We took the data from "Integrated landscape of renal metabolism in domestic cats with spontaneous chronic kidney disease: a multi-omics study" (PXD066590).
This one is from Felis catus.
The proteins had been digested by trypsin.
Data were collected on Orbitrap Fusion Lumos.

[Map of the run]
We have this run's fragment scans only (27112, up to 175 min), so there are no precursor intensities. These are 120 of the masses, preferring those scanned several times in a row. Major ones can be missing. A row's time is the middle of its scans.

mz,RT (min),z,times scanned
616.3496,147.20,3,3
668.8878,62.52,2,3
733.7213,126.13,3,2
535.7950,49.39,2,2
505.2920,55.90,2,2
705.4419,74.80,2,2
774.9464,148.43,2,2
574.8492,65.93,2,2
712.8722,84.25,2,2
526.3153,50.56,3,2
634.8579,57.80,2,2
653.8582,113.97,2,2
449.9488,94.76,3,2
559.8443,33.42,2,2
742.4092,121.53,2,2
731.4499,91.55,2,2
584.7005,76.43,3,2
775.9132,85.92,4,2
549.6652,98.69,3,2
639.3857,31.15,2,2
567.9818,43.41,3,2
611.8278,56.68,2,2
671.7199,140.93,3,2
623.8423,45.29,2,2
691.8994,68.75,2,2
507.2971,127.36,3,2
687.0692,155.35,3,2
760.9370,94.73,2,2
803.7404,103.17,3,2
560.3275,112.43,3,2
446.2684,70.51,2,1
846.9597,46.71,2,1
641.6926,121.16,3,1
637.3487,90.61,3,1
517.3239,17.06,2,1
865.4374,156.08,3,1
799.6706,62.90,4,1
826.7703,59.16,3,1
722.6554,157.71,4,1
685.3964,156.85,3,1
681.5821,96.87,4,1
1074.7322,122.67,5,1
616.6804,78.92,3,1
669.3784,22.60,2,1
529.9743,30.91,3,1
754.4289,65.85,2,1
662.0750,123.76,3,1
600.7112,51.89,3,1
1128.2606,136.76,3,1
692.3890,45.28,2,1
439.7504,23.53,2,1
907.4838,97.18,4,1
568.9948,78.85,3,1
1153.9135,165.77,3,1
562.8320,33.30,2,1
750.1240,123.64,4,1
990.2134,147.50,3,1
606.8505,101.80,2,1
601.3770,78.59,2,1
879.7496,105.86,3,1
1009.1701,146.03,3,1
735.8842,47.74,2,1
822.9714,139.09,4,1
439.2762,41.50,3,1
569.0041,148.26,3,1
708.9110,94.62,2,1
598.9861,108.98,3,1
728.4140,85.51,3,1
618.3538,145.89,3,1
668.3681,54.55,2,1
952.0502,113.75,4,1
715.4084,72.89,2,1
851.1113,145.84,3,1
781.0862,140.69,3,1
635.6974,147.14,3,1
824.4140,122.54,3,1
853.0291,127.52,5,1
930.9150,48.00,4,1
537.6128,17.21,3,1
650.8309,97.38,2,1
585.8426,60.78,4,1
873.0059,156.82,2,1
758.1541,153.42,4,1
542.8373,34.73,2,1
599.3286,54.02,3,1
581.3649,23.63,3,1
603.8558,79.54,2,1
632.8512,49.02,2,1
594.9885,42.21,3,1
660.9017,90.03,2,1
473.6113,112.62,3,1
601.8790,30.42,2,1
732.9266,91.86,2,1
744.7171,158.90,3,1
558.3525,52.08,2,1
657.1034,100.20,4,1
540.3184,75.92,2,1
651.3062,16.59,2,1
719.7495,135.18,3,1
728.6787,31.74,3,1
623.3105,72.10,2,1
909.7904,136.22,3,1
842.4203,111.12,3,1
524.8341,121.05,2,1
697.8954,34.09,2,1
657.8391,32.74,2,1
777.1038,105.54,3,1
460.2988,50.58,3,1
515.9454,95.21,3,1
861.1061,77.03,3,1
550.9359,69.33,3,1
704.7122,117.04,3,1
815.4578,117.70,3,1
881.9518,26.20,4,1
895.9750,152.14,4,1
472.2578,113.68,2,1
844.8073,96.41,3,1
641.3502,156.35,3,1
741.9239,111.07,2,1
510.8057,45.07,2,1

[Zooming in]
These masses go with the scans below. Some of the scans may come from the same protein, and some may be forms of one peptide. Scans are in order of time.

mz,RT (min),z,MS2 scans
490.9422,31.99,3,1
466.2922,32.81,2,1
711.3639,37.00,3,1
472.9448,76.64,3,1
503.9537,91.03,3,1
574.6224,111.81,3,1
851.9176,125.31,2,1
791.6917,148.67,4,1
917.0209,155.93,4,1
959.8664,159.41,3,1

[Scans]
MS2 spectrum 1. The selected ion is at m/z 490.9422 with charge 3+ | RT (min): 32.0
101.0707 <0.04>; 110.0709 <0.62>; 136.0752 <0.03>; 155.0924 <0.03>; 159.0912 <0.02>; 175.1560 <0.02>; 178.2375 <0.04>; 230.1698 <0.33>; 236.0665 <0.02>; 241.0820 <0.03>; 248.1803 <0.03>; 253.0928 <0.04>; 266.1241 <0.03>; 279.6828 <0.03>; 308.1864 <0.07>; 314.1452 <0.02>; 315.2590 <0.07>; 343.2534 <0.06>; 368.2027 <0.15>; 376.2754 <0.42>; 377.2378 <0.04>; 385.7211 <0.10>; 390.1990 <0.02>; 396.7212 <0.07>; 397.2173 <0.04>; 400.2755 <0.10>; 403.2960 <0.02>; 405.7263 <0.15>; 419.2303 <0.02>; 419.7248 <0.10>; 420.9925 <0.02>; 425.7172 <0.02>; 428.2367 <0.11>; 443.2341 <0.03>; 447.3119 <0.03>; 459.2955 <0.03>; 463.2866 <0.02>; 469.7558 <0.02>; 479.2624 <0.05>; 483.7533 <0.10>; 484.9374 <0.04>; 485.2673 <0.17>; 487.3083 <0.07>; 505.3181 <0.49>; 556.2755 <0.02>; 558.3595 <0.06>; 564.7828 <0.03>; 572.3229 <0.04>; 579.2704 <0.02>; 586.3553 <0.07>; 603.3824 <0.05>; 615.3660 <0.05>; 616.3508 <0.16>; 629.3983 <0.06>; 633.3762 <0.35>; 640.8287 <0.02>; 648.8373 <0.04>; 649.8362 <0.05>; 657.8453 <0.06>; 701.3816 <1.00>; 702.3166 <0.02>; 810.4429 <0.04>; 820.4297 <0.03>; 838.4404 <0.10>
Possible peptides:
- [TMT6plex]-LGWDHQEK[TMT6plex] (prob. 99%)
Source protein: SH3 domain-containing protein (CTTN, A0ABI8AHT1)
Annotation: y1 at 376.2754, y2 at 505.3181, y3 at 633.3762, y4 2+ at 385.7211, y5 2+ at 443.2341, y7 2+ at 564.7828, b1 at 343.2534, b2 at 400.2755, b3 at 586.3553, b4 at 701.3816, b5 at 838.4404, b5 2+ at 419.7248, b6 2+ at 483.7533, y2-H2O at 487.3083, y3-H2O at 615.3660, y3-NH3 at 616.3508, y3-H2O 2+ at 308.1864, y7-NH3 2+ at 556.2755, b5-H2O at 820.4297, a1 at 315.2590, a3 at 558.3595, a5 at 810.4429, precursor-H2O 3+ at 484.9374, precursor-NH3 3+ at 485.2673, internal DH at 253.0928, internal HQ at 266.1241, Imm-Q at 101.0707, Imm-H at 110.0709, Imm-W at 159.0912, cleaved tag at 230.1698

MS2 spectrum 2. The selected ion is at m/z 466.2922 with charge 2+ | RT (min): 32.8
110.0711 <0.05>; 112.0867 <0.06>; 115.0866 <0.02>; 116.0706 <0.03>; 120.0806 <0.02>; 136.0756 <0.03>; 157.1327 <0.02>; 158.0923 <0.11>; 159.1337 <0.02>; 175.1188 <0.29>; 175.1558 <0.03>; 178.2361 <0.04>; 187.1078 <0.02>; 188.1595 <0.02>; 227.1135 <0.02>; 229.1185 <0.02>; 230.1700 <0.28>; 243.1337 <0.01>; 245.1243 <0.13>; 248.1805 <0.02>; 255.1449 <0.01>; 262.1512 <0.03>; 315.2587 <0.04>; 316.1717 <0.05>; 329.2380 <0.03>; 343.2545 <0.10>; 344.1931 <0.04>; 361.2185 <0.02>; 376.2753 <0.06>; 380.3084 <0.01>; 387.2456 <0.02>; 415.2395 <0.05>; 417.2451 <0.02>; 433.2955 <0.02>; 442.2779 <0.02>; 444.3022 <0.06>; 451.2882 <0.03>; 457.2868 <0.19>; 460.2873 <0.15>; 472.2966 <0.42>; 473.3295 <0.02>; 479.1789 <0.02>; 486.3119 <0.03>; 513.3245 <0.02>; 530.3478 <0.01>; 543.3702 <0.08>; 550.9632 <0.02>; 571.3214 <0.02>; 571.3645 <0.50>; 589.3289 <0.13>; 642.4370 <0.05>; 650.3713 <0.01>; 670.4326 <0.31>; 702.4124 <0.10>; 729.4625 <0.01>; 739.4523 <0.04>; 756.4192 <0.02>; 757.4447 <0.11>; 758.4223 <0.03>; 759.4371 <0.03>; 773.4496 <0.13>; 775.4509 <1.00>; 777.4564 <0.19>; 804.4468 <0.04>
Possible peptides: no peptide assigned

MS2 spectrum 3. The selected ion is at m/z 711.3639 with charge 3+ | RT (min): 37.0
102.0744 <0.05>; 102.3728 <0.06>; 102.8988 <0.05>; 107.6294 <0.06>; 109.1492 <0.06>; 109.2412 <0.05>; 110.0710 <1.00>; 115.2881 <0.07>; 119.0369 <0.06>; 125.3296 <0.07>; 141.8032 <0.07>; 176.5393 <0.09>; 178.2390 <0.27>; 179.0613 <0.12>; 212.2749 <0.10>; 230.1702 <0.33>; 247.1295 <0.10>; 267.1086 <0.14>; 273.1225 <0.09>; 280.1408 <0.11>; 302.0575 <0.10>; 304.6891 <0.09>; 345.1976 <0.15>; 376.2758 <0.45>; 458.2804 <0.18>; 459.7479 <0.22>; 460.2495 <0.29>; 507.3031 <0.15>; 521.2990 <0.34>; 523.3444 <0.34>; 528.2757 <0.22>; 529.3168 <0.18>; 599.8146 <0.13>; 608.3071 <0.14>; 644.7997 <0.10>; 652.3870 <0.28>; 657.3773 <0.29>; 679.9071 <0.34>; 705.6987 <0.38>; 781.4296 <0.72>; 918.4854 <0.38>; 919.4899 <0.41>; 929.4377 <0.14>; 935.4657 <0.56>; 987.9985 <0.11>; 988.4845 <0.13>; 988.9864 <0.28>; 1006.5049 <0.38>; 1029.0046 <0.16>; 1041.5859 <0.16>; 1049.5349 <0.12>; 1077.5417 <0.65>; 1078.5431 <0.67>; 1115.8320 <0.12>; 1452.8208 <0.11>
Possible peptides:
- [TMT6plex]-DLAQYDAAHHEEFK[TMT6plex] (prob. 99%)
Source protein: Nucleobindin-1 (NUCB1, A0ABI8A8E5)
Annotation: y1 at 376.2758, y2 at 523.3444, y3 at 652.3870, y4 at 781.4296, y5 at 918.4854, y5 2+ at 459.7479, y6 2+ at 528.2757, b1 at 345.1976, b2 at 458.2804, b3 at 529.3168, b4 at 657.3773, b6 at 935.4657, b7 at 1006.5049, b8 at 1077.5417, internal HE at 267.1086, internal AAH at 280.1408, Imm-H at 110.0710, cleaved tag at 230.1702, y5 isotope at 919.4899, b8 isotope at 1078.5431

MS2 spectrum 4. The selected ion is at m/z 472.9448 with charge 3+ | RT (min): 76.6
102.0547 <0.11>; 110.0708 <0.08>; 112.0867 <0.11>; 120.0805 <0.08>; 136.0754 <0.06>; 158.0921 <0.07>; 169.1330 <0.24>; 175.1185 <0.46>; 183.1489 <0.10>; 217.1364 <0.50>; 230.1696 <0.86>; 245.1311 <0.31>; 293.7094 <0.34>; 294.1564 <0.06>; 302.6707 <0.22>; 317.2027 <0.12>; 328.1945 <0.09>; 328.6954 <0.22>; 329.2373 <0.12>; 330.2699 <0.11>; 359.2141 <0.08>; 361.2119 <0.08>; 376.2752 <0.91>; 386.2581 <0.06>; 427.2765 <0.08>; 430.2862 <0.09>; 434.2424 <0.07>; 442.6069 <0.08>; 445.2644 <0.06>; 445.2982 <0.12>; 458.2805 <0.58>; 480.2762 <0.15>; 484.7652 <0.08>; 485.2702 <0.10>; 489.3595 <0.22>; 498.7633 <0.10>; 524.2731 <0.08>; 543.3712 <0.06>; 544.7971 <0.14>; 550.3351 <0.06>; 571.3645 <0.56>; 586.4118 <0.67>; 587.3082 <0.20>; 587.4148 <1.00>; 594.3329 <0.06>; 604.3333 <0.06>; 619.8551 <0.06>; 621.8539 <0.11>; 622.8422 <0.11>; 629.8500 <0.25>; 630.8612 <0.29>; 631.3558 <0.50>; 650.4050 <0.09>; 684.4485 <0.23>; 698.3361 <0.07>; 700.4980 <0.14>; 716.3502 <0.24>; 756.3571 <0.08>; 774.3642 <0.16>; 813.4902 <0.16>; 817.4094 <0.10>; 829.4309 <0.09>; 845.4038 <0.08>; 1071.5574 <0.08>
Possible peptides:
- [TMT6plex]-VELLEC[Carbamidomethyl]IRR (prob. 99%)
Source protein: Branched-chain-amino-acid aminotransferase (BCAT2, A0ABI8AA92)
Annotation: y1 at 175.1185, y4 at 604.3333, y4 2+ at 302.6707, y7 2+ at 480.2762, y8 2+ at 544.7971, b1 at 329.2373, b2 at 458.2805, b3 at 571.3645, b4 at 684.4485, b5 at 813.4902, b8 2+ at 621.8539, y1-NH3 at 158.0921, y3-NH3 at 427.2765, y4-NH3 at 587.3082, y4-NH3 2+ at 294.1564, y5-NH3 at 716.3502, y6-NH3 at 829.4309, y8-NH3 at 1071.5574, a2 at 430.2862, a3 at 543.3712, Imm-E at 102.0547, Imm-R-NH3 at 112.0867, cleaved tag at 230.1696

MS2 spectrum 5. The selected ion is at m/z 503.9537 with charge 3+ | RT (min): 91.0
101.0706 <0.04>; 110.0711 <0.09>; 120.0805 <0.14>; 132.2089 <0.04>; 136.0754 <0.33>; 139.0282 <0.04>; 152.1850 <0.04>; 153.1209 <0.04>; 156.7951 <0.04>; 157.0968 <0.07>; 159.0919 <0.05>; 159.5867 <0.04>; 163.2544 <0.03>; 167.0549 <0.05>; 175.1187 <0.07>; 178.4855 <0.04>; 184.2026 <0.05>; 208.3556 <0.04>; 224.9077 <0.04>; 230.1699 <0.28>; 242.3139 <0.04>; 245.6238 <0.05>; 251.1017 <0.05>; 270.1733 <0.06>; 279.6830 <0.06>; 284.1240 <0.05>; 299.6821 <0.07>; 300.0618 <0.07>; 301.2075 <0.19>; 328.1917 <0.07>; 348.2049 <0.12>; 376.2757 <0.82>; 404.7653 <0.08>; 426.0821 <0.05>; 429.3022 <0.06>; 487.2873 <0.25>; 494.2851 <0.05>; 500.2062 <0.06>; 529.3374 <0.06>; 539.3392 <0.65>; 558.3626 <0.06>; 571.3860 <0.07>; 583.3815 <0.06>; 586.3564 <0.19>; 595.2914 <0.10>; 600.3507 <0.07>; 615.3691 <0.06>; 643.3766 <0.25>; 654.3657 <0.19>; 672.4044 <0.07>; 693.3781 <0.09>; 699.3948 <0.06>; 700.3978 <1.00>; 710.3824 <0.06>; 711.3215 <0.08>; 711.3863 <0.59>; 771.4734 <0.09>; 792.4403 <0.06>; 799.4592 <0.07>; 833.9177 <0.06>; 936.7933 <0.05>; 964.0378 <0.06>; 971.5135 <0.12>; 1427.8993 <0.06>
Possible peptides:
- [TMT6plex]-AWVGGVGDYK[TMT6plex] (prob. 99%)
Source protein: Branched-chain-amino-acid aminotransferase (BCAT2, A0ABI8AA92)
Annotation: y1 at 376.2757, y2 at 539.3392, y2 2+ at 270.1733, y3 at 654.3657, y4 at 711.3863, b1 at 301.2075, b2 at 487.2873, b3 at 586.3564, b4 at 643.3766, b5 at 700.3978, b6 at 799.4592, b8 at 971.5135, y4-H2O at 693.3781, y5-H2O at 792.4403, a3 at 558.3626, a5 at 672.4044, a6 at 771.4734, internal VG at 157.0968, Imm-Y at 136.0754, Imm-W at 159.0919, cleaved tag at 230.1699

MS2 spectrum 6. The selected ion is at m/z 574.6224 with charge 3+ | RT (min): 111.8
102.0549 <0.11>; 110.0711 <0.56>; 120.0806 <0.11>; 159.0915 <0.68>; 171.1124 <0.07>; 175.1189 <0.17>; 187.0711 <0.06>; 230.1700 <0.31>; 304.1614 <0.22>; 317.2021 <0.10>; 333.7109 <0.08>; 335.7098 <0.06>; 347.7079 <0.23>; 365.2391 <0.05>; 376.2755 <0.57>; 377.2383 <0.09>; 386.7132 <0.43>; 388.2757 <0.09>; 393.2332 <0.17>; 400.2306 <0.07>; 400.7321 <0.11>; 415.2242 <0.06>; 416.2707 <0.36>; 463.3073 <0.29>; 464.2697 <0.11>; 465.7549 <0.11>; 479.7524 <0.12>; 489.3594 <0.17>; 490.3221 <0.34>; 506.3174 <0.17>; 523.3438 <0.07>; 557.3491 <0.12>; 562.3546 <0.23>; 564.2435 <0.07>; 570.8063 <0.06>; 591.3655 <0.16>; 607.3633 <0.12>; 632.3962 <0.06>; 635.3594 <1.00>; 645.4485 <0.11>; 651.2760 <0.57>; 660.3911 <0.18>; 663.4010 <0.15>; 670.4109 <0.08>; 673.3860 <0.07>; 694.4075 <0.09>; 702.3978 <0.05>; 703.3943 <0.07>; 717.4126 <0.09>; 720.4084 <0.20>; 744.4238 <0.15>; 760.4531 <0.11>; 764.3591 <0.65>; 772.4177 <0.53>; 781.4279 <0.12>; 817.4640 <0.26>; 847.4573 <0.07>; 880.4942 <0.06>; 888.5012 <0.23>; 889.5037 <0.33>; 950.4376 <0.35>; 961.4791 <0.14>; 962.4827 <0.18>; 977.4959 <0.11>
Possible peptides:
- [TMT6plex]-YLEHWLSMEER (prob. 99%)
Source protein: phosphoenolpyruvate carboxykinase (GTP) (PCK2, A0ABI7ZXR9)
Annotation: y1 at 175.1189, y2 at 304.1614, y4 at 564.2435, y5 at 651.2760, y6 at 764.3591, y7 at 950.4376, b1 at 393.2332, b2 at 506.3174, b3 at 635.3594, b4 at 772.4177, b4 2+ at 386.7132, b5 2+ at 479.7524, b7-H2O 2+ at 570.8063, a1 at 365.2391, a3 at 607.3633, a4 at 744.4238, Imm-E at 102.0549, Imm-H at 110.0711, Imm-W at 159.0915, cleaved tag at 230.1700
Probable co-eluting peptide: [TMT6plex]-FIPTEAIEQSK[TMT6plex] (3+), giving y1 at 376.2755, y2 at 463.3073, b2 at 490.3221, y3 at 591.3655, y4 at 720.4084, b5 at 817.4640, b6 at 888.5012

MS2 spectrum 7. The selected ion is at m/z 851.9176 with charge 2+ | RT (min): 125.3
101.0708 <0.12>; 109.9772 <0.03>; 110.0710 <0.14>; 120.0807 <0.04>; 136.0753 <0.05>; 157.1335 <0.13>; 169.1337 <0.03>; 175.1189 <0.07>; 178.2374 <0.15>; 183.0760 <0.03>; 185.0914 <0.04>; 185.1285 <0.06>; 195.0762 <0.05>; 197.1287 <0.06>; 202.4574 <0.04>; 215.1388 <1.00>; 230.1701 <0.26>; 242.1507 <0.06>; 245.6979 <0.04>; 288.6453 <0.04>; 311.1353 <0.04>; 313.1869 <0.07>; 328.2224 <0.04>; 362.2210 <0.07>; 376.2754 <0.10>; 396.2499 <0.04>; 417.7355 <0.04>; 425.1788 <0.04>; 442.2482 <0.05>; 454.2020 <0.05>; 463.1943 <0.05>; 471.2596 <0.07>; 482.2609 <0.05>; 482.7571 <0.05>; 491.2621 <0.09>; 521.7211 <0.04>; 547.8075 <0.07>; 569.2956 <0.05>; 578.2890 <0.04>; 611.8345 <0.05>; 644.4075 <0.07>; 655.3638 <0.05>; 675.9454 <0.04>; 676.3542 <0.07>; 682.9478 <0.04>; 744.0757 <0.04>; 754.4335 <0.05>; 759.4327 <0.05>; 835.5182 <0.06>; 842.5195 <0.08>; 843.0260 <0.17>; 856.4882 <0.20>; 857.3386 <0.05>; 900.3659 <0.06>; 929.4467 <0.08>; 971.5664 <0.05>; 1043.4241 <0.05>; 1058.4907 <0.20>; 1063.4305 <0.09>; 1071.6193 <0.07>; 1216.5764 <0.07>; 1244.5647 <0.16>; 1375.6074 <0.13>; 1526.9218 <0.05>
Possible peptides:
- AIQYGTGTHEWMLPV (prob. 99%)
Source protein: Branched-chain-amino-acid aminotransferase (BCAT2, A0ABI8AA92)
Annotation: y2 at 215.1388, y3 at 328.2224, b2 at 185.1285, b3 at 313.1869, b9 at 929.4467, b10 at 1058.4907, b11 at 1244.5647, b12 at 1375.6074, y2-H2O at 197.1287, a2 at 157.1335, a11 at 1216.5764, internal GTHE at 425.1788, Imm-Q at 101.0708, Imm-H at 110.0710, Imm-Y at 136.0753

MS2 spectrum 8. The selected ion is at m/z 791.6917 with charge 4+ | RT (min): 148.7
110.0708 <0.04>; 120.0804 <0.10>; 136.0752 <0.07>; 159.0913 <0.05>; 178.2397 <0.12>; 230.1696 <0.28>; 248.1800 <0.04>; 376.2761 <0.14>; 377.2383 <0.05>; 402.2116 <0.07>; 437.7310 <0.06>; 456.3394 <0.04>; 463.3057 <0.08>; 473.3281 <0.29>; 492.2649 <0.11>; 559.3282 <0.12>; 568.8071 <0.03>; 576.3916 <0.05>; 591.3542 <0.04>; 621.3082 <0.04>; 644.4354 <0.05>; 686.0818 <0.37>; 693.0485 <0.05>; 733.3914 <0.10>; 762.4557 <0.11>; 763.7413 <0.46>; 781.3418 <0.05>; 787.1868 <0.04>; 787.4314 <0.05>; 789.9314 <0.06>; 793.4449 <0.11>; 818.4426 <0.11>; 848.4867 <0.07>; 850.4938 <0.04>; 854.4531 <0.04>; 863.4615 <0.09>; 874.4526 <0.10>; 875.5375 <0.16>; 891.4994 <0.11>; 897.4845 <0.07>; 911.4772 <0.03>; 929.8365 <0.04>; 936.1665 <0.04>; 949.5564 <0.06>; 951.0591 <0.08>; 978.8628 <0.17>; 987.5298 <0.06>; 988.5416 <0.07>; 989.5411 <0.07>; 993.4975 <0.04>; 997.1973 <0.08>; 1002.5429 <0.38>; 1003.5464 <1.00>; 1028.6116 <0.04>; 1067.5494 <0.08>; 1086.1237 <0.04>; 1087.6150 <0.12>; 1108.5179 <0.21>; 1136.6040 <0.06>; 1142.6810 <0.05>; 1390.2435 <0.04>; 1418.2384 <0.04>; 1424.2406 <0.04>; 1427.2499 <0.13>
Possible peptides:
- [TMT6plex]-FDEC[Carbamidomethyl]VLDK[TMT6plex]LGWVRPDLGELSK[TMT6plex] (prob. 99%)
Source protein: NADH dehydrogenase [ubiquinone] 1 alpha subcomplex subunit 8 (NDUFA8, A0ABI7XNX2)
Annotation: y1 at 376.2761, y2 at 463.3057, y3 at 576.3916, y5 at 762.4557, y6 at 875.5375, y8 at 1087.6150, y12 2+ at 793.4449, y14 2+ at 1028.6116, y14 3+ at 686.0818, y15 2+ at 1086.1237, y16 2+ at 1142.6810, y18 3+ at 848.4867, y19 3+ at 891.4994, y20 3+ at 929.8365, b1 at 377.2383, b2 at 492.2649, b3 at 621.3082, b4 at 781.3418, b6 at 993.4975, b7 at 1108.5179, b8 2+ at 733.3914, b9 2+ at 789.9314, b10 2+ at 818.4426, b11 2+ at 911.4772, b13 3+ at 693.0485, b15 3+ at 763.7413, b18 3+ at 863.4615, b15-NH3 2+ at 1136.6040, precursor-H2O 4+ at 787.1868, precursor-NH3 4+ at 787.4314, Imm-F at 120.0804, Imm-W at 159.0913, cleaved tag at 230.1696

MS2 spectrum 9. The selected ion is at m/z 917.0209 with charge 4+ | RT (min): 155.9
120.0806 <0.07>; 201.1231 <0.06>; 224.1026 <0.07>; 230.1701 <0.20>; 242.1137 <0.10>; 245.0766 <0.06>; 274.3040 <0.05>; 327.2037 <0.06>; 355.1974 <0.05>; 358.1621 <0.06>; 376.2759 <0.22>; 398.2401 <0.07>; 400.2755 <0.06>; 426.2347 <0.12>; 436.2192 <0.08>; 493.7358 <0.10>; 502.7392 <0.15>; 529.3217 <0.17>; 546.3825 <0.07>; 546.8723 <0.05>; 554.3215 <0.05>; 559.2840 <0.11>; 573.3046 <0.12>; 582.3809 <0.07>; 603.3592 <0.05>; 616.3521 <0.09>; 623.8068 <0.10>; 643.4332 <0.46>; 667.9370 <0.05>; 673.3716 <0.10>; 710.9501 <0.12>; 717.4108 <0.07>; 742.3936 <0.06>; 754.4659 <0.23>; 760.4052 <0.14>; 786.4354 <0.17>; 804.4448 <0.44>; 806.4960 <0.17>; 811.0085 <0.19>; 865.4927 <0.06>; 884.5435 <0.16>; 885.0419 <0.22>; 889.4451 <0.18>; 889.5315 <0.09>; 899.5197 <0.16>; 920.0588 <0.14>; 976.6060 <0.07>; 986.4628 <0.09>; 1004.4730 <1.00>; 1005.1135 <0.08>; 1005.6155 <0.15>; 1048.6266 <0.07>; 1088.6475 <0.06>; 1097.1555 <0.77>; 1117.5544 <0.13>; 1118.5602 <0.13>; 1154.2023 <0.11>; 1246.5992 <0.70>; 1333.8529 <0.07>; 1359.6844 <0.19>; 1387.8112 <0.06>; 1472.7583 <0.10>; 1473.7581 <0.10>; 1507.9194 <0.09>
Possible peptides:
- [TMT6plex]-GIESGSEDLEILPSGLAFISSGLK[TMT6plex]YPGIK[TMT6plex] (prob. 99%)
Source protein: Paraoxonase (PON1, A0ABI7WBS0)
Annotation: y1 at 376.2759, y3 at 546.3825, y4 at 643.4332, y5 at 806.4960, y6 2+ at 582.3809, y8 at 1333.8529, y9 2+ at 710.9501, y10 at 1507.9194, y10 2+ at 754.4659, y11 2+ at 811.0085, y12 2+ at 884.5435, y13 2+ at 920.0588, y14 2+ at 976.6060, y15 2+ at 1005.1135, y16 2+ at 1048.6266, y17 2+ at 1097.1555, b2 at 400.2755, b3 at 529.3217, b4 at 616.3521, b5 at 673.3716, b6 at 760.4052, b7 at 889.4451, b8 at 1004.4730, b9 at 1117.5544, b10 at 1246.5992, b11 at 1359.6844, b12 at 1472.7583, y17-NH3 2+ at 1088.6475, b6-H2O at 742.3936, b8-H2O at 986.4628, internal IS at 201.1231, internal PSG-H2O at 224.1026, internal PSG at 242.1137, internal ED at 245.0766, internal LPSG at 355.1974, internal EDL at 358.1621, internal PSGLA at 426.2347, internal PSGLAF at 573.3046, Imm-F at 120.0806, cleaved tag at 230.1701, y12 2+ isotope at 885.0419, y15 2+ isotope at 1005.6155, b9 isotope at 1118.5602, b12 isotope at 1473.7581

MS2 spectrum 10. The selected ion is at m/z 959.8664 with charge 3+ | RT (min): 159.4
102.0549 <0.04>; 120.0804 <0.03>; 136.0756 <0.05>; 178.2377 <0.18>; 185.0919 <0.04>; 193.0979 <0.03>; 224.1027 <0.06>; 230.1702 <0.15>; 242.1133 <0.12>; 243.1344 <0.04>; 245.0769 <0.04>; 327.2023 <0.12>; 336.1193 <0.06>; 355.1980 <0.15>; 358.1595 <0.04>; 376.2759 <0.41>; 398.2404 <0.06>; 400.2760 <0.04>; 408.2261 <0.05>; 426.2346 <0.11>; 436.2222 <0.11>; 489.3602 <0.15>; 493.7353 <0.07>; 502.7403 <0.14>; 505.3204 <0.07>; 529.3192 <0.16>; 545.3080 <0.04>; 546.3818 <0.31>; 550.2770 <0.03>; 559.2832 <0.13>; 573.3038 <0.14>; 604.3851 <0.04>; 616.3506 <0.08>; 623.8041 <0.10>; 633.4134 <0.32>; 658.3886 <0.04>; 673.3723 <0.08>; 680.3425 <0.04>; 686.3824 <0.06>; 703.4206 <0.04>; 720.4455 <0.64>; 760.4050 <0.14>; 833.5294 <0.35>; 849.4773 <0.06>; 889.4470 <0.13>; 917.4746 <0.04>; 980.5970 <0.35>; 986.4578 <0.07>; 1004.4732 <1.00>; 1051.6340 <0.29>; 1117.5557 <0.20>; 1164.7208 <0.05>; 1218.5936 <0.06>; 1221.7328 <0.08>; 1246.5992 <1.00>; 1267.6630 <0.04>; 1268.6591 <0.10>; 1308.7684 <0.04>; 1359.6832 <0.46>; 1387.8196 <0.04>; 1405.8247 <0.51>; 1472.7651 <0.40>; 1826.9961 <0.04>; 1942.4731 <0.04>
Relative to scan 9, this peptide measures about 787.48 Da lighter. Recurring here: scan 9's b7, b8, b9, b10, b11, b12, y1 and y3. Shifted by that mass, divided by the ion's charge: scan 9's y10 to 720.4455 (y5 here), y17 2+ to 703.4206 (y12 2+ here).
Possible peptides:
- [TMT6plex]-GIESGSEDLEILPSGLAFISSGLK[TMT6plex] (prob. 99%)
Source protein: Paraoxonase (PON1, A0ABI7WBS0)
Annotation: y1 at 376.2759, y2 at 489.3602, y3 at 546.3818, y4 at 633.4134, y5 at 720.4455, y6 at 833.5294, y7 at 980.5970, y8 at 1051.6340, y9 at 1164.7208, y10 at 1221.7328, y11 at 1308.7684, y12 at 1405.8247, y12 2+ at 703.4206, b2 at 400.2760, b3 at 529.3192, b4 at 616.3506, b5 at 673.3723, b6 at 760.4050, b7 at 889.4470, b8 at 1004.4732, b9 at 1117.5557, b10 at 1246.5992, b11 at 1359.6832, b12 at 1472.7651, y12-H2O at 1387.8196, b8-H2O at 986.4578, internal PS at 185.0919, internal PSG-H2O at 224.1027, internal PSG at 242.1133, internal IE at 243.1344, internal ED at 245.0769, internal LPSG at 355.1980, internal EDL at 358.1595, internal PSGLA at 426.2346, internal PSGLAF at 573.3038, Imm-E at 102.0549, Imm-F at 120.0804, cleaved tag at 230.1702

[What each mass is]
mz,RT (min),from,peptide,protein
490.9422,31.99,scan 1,[TMT6plex]-LGWDHQEK[TMT6plex],CTTN
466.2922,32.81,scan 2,no label,-
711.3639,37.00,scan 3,[TMT6plex]-DLAQYDAAHHEEFK[TMT6plex],NUCB1
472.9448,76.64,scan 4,[TMT6plex]-VELLEC[Carbamidomethyl]IRR,BCAT2
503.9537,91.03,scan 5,[TMT6plex]-AWVGGVGDYK[TMT6plex],BCAT2
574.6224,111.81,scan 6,[TMT6plex]-YLEHWLSMEER,PCK2
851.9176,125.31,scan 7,AIQYGTGTHEWMLPV,BCAT2
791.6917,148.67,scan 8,[TMT6plex]-FDEC[Carbamidomethyl]VLDK[TMT6plex]LGWVRPDLGELSK[TMT6plex],NDUFA8
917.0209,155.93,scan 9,[TMT6plex]-GIESGSEDLEILPSGLAFISSGLK[TMT6plex]YPGIK[TMT6plex],PON1
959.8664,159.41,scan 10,[TMT6plex]-GIESGSEDLEILPSGLAFISSGLK[TMT6plex],PON1

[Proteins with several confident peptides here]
- Scans 4, 5 and 7: 3 peptides of Branched-chain-amino-acid aminotransferase (BCAT2, A0ABI8AA92). These scans cover residues 162-170, 240-249 and 398-412 of its 412 residues.
- Scans 9 and 10: 2 peptides of Paraoxonase (PON1, A0ABI7WBS0). These scans cover residues 47-75 of its 333 residues.